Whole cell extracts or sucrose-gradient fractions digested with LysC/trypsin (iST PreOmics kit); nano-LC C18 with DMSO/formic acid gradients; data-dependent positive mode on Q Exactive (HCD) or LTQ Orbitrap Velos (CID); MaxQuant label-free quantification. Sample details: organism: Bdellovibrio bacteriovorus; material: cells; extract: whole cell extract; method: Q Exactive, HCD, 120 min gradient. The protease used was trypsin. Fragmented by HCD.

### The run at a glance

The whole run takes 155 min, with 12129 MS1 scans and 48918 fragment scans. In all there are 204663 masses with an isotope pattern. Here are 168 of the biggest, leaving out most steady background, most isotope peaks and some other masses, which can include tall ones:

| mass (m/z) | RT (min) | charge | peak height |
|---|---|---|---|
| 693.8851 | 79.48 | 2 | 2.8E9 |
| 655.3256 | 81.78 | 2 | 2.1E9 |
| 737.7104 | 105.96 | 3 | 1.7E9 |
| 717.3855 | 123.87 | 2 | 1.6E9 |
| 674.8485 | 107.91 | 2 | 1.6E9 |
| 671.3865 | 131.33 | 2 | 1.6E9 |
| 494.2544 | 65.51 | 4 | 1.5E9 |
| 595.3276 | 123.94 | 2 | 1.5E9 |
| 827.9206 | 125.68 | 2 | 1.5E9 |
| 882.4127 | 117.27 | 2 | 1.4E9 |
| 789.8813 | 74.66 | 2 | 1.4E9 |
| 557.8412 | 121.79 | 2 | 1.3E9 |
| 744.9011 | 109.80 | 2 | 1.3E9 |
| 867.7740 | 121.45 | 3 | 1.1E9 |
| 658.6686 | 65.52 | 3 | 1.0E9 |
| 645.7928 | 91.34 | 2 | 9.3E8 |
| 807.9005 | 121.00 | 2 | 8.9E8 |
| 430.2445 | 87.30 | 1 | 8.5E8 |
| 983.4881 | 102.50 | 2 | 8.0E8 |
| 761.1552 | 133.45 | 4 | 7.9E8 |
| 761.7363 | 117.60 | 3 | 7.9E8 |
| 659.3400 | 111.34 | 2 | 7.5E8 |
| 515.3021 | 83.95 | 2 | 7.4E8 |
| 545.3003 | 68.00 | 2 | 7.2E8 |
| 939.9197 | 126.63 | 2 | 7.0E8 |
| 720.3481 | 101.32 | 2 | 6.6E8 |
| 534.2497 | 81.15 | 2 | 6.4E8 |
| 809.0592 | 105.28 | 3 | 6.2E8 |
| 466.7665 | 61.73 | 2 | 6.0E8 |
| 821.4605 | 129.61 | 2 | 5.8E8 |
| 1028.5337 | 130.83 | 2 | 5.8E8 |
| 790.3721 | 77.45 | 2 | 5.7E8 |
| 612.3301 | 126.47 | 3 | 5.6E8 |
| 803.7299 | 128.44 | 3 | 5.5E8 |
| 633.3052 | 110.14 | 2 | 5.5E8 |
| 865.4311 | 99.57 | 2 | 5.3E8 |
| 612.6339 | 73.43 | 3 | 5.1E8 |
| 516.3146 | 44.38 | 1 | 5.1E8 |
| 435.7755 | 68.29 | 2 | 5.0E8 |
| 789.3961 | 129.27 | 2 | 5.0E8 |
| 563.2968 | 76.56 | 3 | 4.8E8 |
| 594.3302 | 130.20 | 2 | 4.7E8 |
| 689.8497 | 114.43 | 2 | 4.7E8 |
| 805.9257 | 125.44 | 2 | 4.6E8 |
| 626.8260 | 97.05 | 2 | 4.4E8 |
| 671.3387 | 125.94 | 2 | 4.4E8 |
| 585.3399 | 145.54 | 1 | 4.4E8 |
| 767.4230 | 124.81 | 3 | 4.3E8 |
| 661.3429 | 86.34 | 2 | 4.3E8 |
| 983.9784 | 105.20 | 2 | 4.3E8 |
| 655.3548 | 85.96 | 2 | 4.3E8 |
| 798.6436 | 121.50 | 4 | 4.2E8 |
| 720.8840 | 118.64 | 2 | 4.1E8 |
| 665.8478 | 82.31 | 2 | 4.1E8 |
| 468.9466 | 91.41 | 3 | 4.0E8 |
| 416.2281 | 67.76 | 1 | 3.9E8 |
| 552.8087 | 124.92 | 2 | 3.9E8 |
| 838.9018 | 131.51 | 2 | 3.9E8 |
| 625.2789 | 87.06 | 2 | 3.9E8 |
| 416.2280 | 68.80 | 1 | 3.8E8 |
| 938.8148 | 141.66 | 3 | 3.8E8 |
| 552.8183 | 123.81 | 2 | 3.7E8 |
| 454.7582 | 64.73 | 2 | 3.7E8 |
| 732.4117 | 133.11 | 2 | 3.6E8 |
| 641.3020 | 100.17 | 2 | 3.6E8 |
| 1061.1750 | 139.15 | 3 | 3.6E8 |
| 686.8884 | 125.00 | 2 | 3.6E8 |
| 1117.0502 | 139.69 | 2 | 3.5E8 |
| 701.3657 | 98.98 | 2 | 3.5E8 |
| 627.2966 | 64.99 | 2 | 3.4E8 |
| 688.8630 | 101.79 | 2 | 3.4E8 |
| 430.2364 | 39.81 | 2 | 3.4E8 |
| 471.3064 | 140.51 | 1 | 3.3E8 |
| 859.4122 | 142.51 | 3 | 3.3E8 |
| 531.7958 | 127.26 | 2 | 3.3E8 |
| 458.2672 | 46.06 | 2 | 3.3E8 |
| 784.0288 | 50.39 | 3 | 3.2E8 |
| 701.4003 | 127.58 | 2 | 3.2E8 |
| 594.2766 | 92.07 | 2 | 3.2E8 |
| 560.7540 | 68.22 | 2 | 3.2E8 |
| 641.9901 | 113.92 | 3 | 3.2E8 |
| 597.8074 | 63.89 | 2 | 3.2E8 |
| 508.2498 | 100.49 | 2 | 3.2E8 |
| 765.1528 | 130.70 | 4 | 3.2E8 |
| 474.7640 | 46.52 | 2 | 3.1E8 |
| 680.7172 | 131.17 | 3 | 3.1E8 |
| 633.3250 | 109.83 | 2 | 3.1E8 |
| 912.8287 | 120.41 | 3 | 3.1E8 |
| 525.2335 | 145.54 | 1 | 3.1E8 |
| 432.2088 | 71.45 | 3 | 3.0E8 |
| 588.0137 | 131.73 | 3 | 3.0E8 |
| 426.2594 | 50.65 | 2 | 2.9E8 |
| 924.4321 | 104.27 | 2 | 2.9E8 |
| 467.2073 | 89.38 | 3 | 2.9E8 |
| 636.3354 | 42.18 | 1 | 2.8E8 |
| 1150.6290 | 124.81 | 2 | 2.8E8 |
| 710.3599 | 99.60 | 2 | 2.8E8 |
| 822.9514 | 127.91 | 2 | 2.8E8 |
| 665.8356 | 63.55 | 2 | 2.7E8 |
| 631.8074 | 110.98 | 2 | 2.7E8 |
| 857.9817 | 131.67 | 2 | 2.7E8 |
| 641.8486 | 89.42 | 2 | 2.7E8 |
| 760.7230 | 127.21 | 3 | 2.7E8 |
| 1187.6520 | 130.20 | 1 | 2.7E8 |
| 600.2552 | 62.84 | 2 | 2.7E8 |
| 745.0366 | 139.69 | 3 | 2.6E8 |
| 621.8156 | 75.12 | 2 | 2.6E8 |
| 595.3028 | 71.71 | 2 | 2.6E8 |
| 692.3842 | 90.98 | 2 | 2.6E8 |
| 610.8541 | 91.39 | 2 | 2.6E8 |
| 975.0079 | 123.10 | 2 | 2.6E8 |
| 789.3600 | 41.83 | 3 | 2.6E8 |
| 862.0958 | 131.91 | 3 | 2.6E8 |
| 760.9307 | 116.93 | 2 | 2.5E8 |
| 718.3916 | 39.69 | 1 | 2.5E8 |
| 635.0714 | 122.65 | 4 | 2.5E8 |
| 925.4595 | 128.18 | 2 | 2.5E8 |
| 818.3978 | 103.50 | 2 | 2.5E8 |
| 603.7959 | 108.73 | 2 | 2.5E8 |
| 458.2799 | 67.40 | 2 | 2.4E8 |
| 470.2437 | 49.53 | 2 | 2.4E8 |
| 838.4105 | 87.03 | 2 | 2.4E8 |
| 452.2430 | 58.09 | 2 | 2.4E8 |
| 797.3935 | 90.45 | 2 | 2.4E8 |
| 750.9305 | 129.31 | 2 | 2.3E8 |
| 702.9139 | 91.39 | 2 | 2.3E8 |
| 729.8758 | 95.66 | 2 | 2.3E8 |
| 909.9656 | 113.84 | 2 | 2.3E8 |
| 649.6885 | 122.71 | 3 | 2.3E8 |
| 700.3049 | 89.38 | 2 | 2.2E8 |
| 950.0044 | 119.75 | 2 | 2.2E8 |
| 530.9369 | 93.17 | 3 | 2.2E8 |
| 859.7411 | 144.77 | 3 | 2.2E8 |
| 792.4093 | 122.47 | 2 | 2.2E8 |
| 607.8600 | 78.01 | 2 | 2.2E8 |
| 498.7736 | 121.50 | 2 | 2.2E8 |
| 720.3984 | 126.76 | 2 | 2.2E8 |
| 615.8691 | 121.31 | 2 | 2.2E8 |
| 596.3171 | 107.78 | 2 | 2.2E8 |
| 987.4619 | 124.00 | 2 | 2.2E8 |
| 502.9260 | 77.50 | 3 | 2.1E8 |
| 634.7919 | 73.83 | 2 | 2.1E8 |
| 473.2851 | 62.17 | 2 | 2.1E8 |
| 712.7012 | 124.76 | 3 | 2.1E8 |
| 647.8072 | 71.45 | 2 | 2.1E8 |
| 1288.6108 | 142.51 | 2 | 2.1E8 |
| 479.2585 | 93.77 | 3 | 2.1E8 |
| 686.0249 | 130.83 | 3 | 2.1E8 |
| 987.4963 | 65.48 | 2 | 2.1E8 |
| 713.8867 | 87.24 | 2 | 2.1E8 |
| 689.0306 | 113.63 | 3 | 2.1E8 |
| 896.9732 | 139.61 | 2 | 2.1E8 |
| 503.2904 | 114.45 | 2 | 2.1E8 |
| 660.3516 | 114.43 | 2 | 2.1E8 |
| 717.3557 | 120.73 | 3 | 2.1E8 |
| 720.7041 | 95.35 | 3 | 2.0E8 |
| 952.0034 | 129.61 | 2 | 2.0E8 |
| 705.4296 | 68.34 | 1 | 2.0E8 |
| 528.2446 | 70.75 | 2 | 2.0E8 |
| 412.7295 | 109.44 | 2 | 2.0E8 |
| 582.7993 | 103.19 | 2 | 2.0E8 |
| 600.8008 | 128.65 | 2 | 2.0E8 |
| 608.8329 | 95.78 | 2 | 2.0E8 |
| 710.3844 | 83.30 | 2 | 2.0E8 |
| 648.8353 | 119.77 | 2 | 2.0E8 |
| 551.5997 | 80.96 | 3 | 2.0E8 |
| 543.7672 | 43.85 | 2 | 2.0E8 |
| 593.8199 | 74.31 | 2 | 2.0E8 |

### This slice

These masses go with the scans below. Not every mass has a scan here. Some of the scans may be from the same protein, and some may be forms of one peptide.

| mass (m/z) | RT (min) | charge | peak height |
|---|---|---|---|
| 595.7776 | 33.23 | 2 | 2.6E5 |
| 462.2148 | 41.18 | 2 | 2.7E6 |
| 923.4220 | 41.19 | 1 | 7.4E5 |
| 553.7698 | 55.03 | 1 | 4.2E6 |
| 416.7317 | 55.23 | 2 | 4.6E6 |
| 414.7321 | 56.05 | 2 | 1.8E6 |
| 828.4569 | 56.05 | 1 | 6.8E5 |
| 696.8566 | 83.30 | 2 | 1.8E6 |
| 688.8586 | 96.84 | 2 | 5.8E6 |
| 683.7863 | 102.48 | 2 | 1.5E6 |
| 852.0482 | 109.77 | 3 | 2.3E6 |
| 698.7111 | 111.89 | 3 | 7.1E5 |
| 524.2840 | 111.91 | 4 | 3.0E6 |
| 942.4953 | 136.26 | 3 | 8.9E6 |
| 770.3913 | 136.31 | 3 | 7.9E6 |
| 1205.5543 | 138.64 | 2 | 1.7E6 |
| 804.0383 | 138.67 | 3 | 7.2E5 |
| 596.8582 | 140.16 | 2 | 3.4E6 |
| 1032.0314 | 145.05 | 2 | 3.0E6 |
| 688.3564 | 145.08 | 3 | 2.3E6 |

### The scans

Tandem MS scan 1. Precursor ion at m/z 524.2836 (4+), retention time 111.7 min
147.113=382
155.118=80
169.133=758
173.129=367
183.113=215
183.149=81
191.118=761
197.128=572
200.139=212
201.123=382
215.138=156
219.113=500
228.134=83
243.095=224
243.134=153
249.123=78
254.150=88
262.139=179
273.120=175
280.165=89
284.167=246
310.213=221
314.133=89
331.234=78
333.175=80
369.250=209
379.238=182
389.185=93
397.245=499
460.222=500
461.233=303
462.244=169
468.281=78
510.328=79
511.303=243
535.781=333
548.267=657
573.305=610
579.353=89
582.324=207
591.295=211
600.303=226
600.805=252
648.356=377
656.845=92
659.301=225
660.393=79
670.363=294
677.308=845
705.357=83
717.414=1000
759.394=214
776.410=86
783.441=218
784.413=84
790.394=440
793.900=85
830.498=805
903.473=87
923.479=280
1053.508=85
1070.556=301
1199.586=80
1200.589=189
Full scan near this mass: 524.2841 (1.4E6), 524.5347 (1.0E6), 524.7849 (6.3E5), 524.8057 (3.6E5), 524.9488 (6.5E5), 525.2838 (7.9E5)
What it could be:
- ISPVISANLEFFQHNLHK: confident
What each peak is:
- y1, 147.113
- a2, 173.129
- b2-H2O, 183.113
- b2, 201.123
- internal SAN, 273.120
- b3-H2O, 280.165
- y2, 284.167
- internal PVI, 310.213
- a4, 369.250
- b4-H2O, 379.238
- b4, 397.245
- y7(2+), 462.244
- internal PVISA, 468.281
- b5, 510.328
- y4, 511.303
- y8(2+), 535.781
- b6-H2O, 579.353
- internal PVISAN, 582.324
- y9-H2O(2+), 591.295
- y9(2+), 600.303
- y9(2+) 13C, 600.805
- y5, 648.356
- y10(2+), 656.845
- y11-NH3(2+), 705.357
- y6-NH3, 759.394
- y6, 776.410
- y7, 923.479
- y8-NH3, 1053.508
- y8, 1070.556
- y9, 1199.586
Further peaks fit a co-eluting peptide: AFLGSLEALK, 2+, precursor 524.80. Ions: b2 219.113, y3 331.234, y6 660.393, y7 717.414, y8 830.498

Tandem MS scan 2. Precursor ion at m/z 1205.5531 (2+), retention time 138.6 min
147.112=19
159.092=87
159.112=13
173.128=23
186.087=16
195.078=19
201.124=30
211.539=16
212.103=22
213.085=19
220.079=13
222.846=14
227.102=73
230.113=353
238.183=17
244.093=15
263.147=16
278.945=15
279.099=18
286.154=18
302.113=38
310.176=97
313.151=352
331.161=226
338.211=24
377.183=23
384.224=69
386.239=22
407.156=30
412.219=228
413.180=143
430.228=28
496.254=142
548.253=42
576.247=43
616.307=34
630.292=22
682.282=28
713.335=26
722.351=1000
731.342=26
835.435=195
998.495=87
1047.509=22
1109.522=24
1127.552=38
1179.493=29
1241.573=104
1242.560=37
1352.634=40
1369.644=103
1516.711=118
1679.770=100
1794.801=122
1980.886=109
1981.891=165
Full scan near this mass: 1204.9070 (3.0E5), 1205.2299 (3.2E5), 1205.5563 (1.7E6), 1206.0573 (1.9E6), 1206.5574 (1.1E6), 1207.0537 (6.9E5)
What it could be:
- TQTVWDYFQNEYLPEWYK: confident
What each peak is:
- y1, 147.112
- imm(W), 159.092
- internal TV-CO, 173.128
- internal TV, 201.124
- b2-H2O, 212.103
- b2-NH3, 213.085
- internal PE, 227.102
- b2, 230.113
- internal NE, 244.093
- internal DY, 279.099
- internal VW, 286.154
- internal WD, 302.113
- y2, 310.176
- b3-H2O, 313.151
- b3, 331.161
- internal NEY, 407.156
- b4-H2O, 412.219
- internal PEW, 413.180
- b4, 430.228
- y3, 496.254
- internal PEWY, 576.247
- b5, 616.307
- b6-H2O, 713.335
- y5, 722.351
- b6, 731.342
- y6, 835.435
- y7, 998.495
- y8-H2O, 1109.522
- y8, 1127.552
- y9, 1241.573
- y10-NH3, 1352.634
- y10, 1369.644
- y11, 1516.711
- y12, 1679.770
- y13, 1794.801
- y14, 1980.886
- y14 13C, 1981.891

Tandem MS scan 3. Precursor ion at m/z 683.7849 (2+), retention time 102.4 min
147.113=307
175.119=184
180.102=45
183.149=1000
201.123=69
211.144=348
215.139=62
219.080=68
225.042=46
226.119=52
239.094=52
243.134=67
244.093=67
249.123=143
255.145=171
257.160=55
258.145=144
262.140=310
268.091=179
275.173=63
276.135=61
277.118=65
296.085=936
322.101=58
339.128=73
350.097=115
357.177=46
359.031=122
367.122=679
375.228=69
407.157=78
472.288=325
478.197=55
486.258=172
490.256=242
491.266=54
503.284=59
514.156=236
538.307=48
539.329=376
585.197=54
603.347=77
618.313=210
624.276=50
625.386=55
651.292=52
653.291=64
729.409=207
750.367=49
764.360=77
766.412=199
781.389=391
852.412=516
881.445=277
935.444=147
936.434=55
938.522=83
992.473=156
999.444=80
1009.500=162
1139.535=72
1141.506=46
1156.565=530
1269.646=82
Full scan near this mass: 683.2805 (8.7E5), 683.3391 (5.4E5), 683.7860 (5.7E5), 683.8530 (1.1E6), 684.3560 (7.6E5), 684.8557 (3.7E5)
What it could be: no peptide assigned

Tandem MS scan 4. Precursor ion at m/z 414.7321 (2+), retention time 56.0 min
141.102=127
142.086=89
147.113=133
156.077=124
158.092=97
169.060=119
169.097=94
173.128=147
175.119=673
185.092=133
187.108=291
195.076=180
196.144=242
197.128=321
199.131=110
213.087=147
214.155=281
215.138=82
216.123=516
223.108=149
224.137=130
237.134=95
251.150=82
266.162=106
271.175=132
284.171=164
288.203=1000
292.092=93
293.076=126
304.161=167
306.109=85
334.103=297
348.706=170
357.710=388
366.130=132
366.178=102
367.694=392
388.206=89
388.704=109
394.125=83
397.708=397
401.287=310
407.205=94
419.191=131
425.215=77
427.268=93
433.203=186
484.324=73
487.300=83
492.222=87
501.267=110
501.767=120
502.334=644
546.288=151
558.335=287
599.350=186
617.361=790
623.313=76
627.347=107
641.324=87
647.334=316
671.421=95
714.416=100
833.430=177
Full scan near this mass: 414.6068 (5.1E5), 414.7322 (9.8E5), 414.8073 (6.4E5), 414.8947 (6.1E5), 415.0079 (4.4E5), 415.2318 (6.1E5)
What it could be:
- NPDTILR: confident
What each peak is:
- y1-NH3, 158.092
- y1, 175.119
- b2-NH3, 195.076
- y2-NH3, 271.175
- y2, 288.203
- y6-H2O(2+), 348.706
- y6(2+), 357.710
- y3, 401.287
- y4-H2O, 484.324
- y4, 502.334
- y5-H2O, 599.350
- y5, 617.361
- y6, 714.416

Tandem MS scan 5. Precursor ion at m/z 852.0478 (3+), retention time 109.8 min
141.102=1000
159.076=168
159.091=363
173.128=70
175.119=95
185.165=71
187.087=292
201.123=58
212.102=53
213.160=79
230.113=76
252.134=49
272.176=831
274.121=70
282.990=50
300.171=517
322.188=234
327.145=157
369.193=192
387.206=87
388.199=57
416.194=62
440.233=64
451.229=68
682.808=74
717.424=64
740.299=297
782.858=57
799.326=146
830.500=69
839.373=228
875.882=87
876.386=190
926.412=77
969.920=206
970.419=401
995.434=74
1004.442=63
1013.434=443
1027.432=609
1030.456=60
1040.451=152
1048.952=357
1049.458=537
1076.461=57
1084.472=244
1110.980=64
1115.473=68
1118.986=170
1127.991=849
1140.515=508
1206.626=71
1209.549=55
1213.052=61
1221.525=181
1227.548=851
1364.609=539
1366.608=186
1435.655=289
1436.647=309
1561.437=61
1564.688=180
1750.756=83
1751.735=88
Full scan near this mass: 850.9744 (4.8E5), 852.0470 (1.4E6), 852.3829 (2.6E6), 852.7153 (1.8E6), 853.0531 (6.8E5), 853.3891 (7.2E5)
What it could be:
- IWSAASSTGEEAHSLGMVC[Carbamidomethyl]EEFR: confident
What each peak is:
- internal SA, 159.076
- imm(W), 159.091
- internal SL-CO, 173.128
- y1, 175.119
- internal SL, 201.123
- internal SAA-H2O, 212.102
- internal SAA, 230.113
- a2, 272.176
- internal WS, 274.121
- b2, 300.171
- y2, 322.188
- b3-H2O, 369.193
- b3, 387.206
- internal WSAA, 416.194
- b4-H2O, 440.233
- y3, 451.229
- y11(2+), 682.808
- y5, 740.299
- y13(2+), 782.858
- y6, 839.373
- y15(2+), 875.882
- y16(2+), 926.412
- y17(2+), 969.920
- y7, 970.419
- y18-H2O(2+), 1004.442
- y18(2+), 1013.434
- y8, 1027.432
- y19-NH3(2+), 1040.451
- y19(2+), 1048.952
- y19(2+) 13C, 1049.458
- y20(2+), 1084.472
- y21-H2O(2+), 1118.986
- y21(2+), 1127.991
- y9, 1140.515
- y10-H2O, 1209.549
- y10, 1227.548
- y11, 1364.609
- y12, 1435.655
- y12 13C, 1436.647
- y13, 1564.688
- y15, 1750.756

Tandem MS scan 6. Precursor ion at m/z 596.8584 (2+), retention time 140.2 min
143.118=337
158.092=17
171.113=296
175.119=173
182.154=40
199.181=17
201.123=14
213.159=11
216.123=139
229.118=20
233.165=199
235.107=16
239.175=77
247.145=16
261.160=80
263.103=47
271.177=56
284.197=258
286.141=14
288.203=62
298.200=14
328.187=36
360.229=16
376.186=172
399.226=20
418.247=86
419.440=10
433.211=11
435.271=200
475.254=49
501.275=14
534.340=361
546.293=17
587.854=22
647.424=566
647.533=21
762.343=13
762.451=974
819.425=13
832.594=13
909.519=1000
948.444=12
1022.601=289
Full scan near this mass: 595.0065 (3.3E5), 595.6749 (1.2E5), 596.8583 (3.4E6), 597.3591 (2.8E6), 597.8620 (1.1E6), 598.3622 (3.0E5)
What it could be:
- GLLFDIVFLR: confident
What each peak is:
- a2, 143.118
- y1-NH3, 158.092
- b2, 171.113
- y1, 175.119
- internal DI-CO, 201.123
- internal IV, 213.159
- internal DI, 229.118
- internal LF-CO, 233.165
- internal FD-CO, 235.107
- internal VF, 247.145
- internal LF, 261.160
- internal FD, 263.103
- y2-NH3, 271.177
- b3, 284.197
- y2, 288.203
- internal DIV, 328.187
- internal IVF, 360.229
- internal LFD, 376.186
- y3-NH3, 418.247
- y3, 435.271
- internal FDIV, 475.254
- y4, 534.340
- b5, 546.293
- precursor-H2O(2+), 587.854
- y5, 647.424
- y6, 762.451
- y7, 909.519
- y8, 1022.601

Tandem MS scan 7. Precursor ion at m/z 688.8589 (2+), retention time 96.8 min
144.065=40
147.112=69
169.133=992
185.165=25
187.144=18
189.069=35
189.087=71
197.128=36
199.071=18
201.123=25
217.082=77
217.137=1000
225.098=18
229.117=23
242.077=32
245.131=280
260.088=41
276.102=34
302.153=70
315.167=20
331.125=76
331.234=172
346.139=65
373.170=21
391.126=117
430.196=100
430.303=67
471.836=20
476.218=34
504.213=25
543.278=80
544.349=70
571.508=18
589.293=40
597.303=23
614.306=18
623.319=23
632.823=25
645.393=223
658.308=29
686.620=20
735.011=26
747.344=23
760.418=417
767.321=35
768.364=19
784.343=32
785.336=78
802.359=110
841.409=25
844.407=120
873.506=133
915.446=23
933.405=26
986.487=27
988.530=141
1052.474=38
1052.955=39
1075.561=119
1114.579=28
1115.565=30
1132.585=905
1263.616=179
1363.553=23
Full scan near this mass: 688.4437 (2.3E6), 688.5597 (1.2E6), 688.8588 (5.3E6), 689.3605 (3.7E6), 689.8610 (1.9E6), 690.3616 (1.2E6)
What it could be:
- IMGSDIDTNVLAK: confident
What each peak is:
- y1, 147.112
- internal MG, 189.069
- internal DT-CO, 189.087
- internal DT-H2O, 199.071
- y2-NH3, 201.123
- internal DT, 217.082
- a2, 217.137
- internal DI, 229.117
- internal GSD-H2O, 242.077
- b2, 245.131
- internal GSD, 260.088
- internal MGS, 276.102
- b3, 302.153
- internal TNV, 315.167
- internal DTN, 331.125
- y3, 331.234
- internal GSDI, 373.170
- internal MGSD, 391.126
- internal DTNV, 430.196
- y4, 430.303
- a5, 476.218
- b5, 504.213
- y5, 544.349
- y6, 645.393
- y7, 760.418
- y8, 873.506
- y9, 988.530
- y10, 1075.561
- y11-H2O, 1114.579
- y11-NH3, 1115.565
- y11, 1132.585
- y12, 1263.616

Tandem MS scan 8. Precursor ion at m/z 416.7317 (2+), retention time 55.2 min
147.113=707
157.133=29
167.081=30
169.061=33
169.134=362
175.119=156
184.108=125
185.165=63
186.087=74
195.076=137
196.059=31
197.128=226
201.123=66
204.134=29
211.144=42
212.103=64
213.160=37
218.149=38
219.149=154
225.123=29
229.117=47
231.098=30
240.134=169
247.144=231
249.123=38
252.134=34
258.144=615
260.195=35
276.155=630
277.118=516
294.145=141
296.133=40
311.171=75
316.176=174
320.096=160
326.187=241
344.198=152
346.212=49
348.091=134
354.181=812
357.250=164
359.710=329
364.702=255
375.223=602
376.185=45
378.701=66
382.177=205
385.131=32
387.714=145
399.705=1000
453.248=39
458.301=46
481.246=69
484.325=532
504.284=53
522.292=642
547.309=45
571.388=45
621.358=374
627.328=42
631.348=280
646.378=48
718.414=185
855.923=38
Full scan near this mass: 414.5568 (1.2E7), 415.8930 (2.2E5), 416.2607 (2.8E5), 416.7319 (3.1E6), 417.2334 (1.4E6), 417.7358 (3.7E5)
What it could be:
- NPVFVEK: confident
What each peak is:
- y1, 147.113
- a2, 184.108
- b2-NH3, 195.076
- b2, 212.103
- y2-H2O, 258.144
- y2, 276.155
- b3-NH3, 294.145
- b3, 311.171
- internal PVF, 344.198
- internal VFV, 346.212
- y6(2+), 359.710
- y3, 375.223
- internal FVE, 376.185
- y4-H2O, 504.284
- y4, 522.292
- y5, 621.358
- y6, 718.414

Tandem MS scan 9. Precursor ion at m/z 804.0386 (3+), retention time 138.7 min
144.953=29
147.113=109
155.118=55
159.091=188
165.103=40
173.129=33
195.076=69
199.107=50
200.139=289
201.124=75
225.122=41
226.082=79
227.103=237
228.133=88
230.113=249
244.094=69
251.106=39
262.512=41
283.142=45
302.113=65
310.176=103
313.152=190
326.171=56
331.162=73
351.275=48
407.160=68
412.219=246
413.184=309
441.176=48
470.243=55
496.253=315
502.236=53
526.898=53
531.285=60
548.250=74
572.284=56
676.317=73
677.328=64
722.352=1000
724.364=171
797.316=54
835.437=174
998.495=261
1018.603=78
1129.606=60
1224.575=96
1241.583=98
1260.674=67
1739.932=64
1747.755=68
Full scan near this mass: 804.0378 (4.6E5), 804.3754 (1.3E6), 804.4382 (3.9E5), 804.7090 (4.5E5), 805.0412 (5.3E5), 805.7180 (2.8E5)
Same neutral mass as scan 2, at another charge and at about the same time. Recurring here: scan 2's b3, y1, y2, y3, y5, y6, y7 and y9.
What it could be:
- TQTVWDYFQNEYLPEWYK: confident
What each peak is:
- y1, 147.113
- imm(W), 159.091
- internal TV-CO, 173.129
- internal PE-CO, 199.107
- internal TV, 201.124
- internal NE-H2O, 226.082
- internal PE, 227.103
- b2, 230.113
- internal NE, 244.094
- internal WD, 302.113
- y2, 310.176
- y4(2+), 313.152
- b3, 331.162
- b4-H2O, 412.219
- internal PEW, 413.184
- y3, 496.253
- y10-H2O(2+), 676.317
- y5, 722.352
- y6, 835.437
- y7, 998.495
- y9, 1241.583

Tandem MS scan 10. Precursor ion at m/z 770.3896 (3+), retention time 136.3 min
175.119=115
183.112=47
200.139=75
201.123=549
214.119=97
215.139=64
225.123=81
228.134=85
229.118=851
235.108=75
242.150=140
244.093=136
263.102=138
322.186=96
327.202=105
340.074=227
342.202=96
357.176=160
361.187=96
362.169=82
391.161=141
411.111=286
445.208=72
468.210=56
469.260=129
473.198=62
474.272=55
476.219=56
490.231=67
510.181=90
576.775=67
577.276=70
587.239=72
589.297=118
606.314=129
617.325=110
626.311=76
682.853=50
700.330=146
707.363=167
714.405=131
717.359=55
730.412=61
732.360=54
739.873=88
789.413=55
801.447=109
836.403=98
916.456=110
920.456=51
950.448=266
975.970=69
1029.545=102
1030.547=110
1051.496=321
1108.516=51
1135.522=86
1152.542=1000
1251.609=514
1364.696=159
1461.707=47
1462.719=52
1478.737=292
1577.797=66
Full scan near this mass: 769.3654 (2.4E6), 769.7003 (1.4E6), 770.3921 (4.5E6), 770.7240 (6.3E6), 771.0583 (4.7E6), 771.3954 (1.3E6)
What it could be:
- VEIQDFVNLVTTNETHFFR: confident
What each peak is:
- y1, 175.119
- internal NL-CO, 200.139
- a2, 201.123
- internal VN, 214.119
- internal NL, 228.134
- b2, 229.118
- internal DF-CO, 235.108
- internal IQ, 242.150
- internal QD, 244.093
- internal DF, 263.102
- y2, 322.186
- internal VNL, 327.202
- b3, 342.202
- internal IQD, 357.176
- internal FVN, 361.187
- internal DFV, 362.169
- internal QDF, 391.161
- y3, 469.260
- internal FVNL, 474.272
- internal QDFV, 490.231
- y9(2+), 576.775
- y9(2+) 13C, 577.276
- y4, 606.314
- y10(2+), 626.311
- y11(2+), 682.853
- y5, 707.363
- b6, 732.360
- y12(2+), 739.873
- y13(2+), 789.413
- y6, 836.403
- y15(2+), 920.456
- y7, 950.448
- y16-NH3(2+), 975.970
- y8, 1051.496
- y9-NH3, 1135.522
- y9, 1152.542
- y10, 1251.609
- y11, 1364.696
- y12-NH3, 1461.707
- y12-NH3 13C, 1462.719
- y12, 1478.737
- y13, 1577.797

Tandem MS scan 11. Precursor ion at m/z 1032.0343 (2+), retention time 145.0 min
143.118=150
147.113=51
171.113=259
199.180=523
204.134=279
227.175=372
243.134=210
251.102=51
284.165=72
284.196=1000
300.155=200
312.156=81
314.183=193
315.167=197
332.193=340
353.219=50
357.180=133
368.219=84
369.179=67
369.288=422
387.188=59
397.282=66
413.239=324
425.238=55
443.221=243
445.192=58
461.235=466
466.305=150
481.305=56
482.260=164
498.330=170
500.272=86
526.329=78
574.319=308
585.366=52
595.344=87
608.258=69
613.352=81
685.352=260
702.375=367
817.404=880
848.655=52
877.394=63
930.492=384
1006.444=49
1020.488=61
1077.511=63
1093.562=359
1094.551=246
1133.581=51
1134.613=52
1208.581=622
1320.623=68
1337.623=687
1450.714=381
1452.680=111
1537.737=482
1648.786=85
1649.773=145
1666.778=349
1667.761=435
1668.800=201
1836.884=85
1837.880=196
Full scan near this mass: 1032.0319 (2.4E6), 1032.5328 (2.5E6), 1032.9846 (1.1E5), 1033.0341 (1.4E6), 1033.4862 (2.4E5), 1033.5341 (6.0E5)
What it could be:
- LLGLESLEDYIDQLEQGK: confident
What each peak is:
- internal LG-CO, 143.118
- y1, 147.113
- internal LG, 171.113
- a2, 199.180
- y2, 204.134
- b2, 227.175
- internal LE, 243.134
- b3, 284.196
- internal GLE, 300.155
- y3-H2O, 314.183
- y3-NH3, 315.167
- y3, 332.193
- internal IDQ, 357.180
- a4, 369.288
- internal GLES, 387.188
- b4, 397.282
- internal LGLE, 413.239
- y4-H2O, 443.221
- internal SLED, 445.192
- y4, 461.235
- a5, 498.330
- b5, 526.329
- y5, 574.319
- b6-H2O, 595.344
- b6, 613.352
- y6-NH3, 685.352
- y6, 702.375
- y7, 817.404
- y8, 930.492
- y9, 1093.562
- b10, 1133.581
- y10, 1208.581
- y11, 1337.623
- y12, 1450.714
- y13, 1537.737
- y14-H2O, 1648.786
- y14, 1666.778
- y16, 1836.884

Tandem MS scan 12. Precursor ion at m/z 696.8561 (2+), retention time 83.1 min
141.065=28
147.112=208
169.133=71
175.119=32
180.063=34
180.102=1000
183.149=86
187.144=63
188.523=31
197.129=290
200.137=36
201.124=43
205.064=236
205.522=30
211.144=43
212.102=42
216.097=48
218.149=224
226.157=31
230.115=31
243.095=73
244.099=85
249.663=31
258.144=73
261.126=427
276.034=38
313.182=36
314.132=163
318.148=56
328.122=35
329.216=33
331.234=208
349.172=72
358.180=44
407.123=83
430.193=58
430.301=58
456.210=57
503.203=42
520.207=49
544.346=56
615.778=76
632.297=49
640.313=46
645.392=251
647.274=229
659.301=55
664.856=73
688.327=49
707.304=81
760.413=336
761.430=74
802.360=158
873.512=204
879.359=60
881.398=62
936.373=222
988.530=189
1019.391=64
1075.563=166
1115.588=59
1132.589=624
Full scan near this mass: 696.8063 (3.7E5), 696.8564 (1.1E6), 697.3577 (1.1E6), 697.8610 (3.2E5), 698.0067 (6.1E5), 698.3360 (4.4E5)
Relative to scan 7, this peptide measures about 15.99 Da heavier. Recurring here: that scan's y4, y5, y6, y7, y8, y9, y10 and y11. Shifted by that mass: that scan's b2 to 261.126, b3 to 318.148, b5 to 520.207.
What it could be:
- IM[Oxidation]GSDIDTNVLAK: confident
What each peak is:
- y1, 147.112
- b2-CH4SO, 197.129
- y2-H2O, 200.137
- y2-NH3, 201.124
- internal M[Oxidation]G, 205.064
- internal TN, 216.097
- y2, 218.149
- b2, 261.126
- b3, 318.148
- y3, 331.234
- internal M[Oxidation]GSD, 407.123
- internal DTNV, 430.193
- y4, 430.301
- b5-CH4SO, 456.210
- b5, 520.207
- y5, 544.346
- y12(2+), 640.313
- y6, 645.392
- precursor-CH4SO(2+), 664.856
- y7, 760.413
- y8, 873.512
- y9, 988.530
- y10, 1075.563
- y11, 1132.589

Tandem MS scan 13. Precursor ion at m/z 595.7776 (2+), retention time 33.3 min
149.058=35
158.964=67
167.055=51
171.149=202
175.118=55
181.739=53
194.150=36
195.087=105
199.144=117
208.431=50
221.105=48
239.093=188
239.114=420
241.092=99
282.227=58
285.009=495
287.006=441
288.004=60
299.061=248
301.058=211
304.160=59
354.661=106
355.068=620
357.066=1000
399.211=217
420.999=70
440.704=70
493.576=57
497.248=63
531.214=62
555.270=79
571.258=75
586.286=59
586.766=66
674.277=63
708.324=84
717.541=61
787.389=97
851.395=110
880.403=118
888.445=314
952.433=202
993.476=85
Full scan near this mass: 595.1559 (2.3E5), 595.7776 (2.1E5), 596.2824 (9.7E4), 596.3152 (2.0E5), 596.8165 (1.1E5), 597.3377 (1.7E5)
What it could be:
- THTGITM[Oxidation]EER: probable
What each peak is:
- y1, 175.118
- b2-H2O, 221.105
- b2, 239.114
- y2, 304.160
- precursor-H2O(2+), 586.766
- y7-CH4SO, 787.389
- y7, 851.395
- y8, 952.433

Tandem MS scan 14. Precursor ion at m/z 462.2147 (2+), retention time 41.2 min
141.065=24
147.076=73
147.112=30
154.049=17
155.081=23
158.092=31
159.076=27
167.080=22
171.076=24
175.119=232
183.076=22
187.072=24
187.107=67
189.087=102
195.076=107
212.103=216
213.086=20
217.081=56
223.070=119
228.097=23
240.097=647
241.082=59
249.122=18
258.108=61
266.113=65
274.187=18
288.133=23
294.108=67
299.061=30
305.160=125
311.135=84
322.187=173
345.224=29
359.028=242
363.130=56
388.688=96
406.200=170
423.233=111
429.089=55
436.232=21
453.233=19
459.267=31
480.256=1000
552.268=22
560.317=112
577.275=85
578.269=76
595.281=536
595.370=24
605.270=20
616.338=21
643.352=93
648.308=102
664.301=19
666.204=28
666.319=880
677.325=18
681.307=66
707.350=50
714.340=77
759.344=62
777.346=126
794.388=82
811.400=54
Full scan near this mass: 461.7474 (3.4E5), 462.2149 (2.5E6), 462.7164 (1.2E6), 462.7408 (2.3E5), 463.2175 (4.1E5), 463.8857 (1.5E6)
What it could be:
- EQADGTFR: confident
What each peak is:
- internal GT-H2O, 141.065
- y1-NH3, 158.092
- internal GT, 159.076
- y1, 175.119
- internal AD, 187.072
- b2-H2O, 240.097
- b2-NH3, 241.082
- internal TF, 249.122
- b2, 258.108
- y2-NH3, 305.160
- b3-H2O, 311.135
- y2, 322.187
- y7-H2O(2+), 388.688
- y3, 423.233
- y4, 480.256
- y5-H2O, 577.275
- y5, 595.281
- y6-H2O, 648.308
- y6, 666.319
- y7-NH3, 777.346

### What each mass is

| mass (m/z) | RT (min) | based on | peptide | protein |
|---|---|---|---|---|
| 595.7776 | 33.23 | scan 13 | THTGITM[Oxidation]EER | cheR |
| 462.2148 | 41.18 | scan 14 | EQADGTFR | cheR |
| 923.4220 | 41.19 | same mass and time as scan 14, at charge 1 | EQADGTFR | cheR |
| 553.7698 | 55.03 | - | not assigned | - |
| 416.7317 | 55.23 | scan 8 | NPVFVEK | cheR |
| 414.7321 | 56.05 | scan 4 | NPDTILR | cheR |
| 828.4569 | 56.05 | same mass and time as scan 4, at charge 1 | NPDTILR | cheR |
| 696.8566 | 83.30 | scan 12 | IM[Oxidation]GSDIDTNVLAK | cheR |
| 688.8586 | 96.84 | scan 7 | IMGSDIDTNVLAK | cheR |
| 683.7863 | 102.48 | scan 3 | not assigned | - |
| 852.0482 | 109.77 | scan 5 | IWSAASSTGEEAHSLGMVC[Carbamidomethyl]EEFR | cheR |
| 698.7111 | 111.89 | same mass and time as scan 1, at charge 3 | ISPVISANLEFFQHNLHK | cheR |
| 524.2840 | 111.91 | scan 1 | ISPVISANLEFFQHNLHK | cheR |
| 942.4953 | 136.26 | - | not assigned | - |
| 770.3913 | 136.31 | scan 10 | VEIQDFVNLVTTNETHFFR | cheR |
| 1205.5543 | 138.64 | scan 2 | TQTVWDYFQNEYLPEWYK | cheR |
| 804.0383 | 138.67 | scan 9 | TQTVWDYFQNEYLPEWYK | cheR |
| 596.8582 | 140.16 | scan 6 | GLLFDIVFLR | cheR |
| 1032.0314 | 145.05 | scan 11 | LLGLESLEDYIDQLEQGK | cheR |
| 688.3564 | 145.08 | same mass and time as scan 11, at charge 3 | LLGLESLEDYIDQLEQGK | cheR |

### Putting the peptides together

- Scans 1, 2, 4, 5, 6, 7, 8, 9, 10, 11, 12, 13 and 14: 11 peptides of protein-glutamate O-methyltransferase (cheR, Q6MJE8). These scans cover residues 22-31, 46-100, 102-131, 141-153, 171-177, 181-206 and 211-220 of its 274 residues.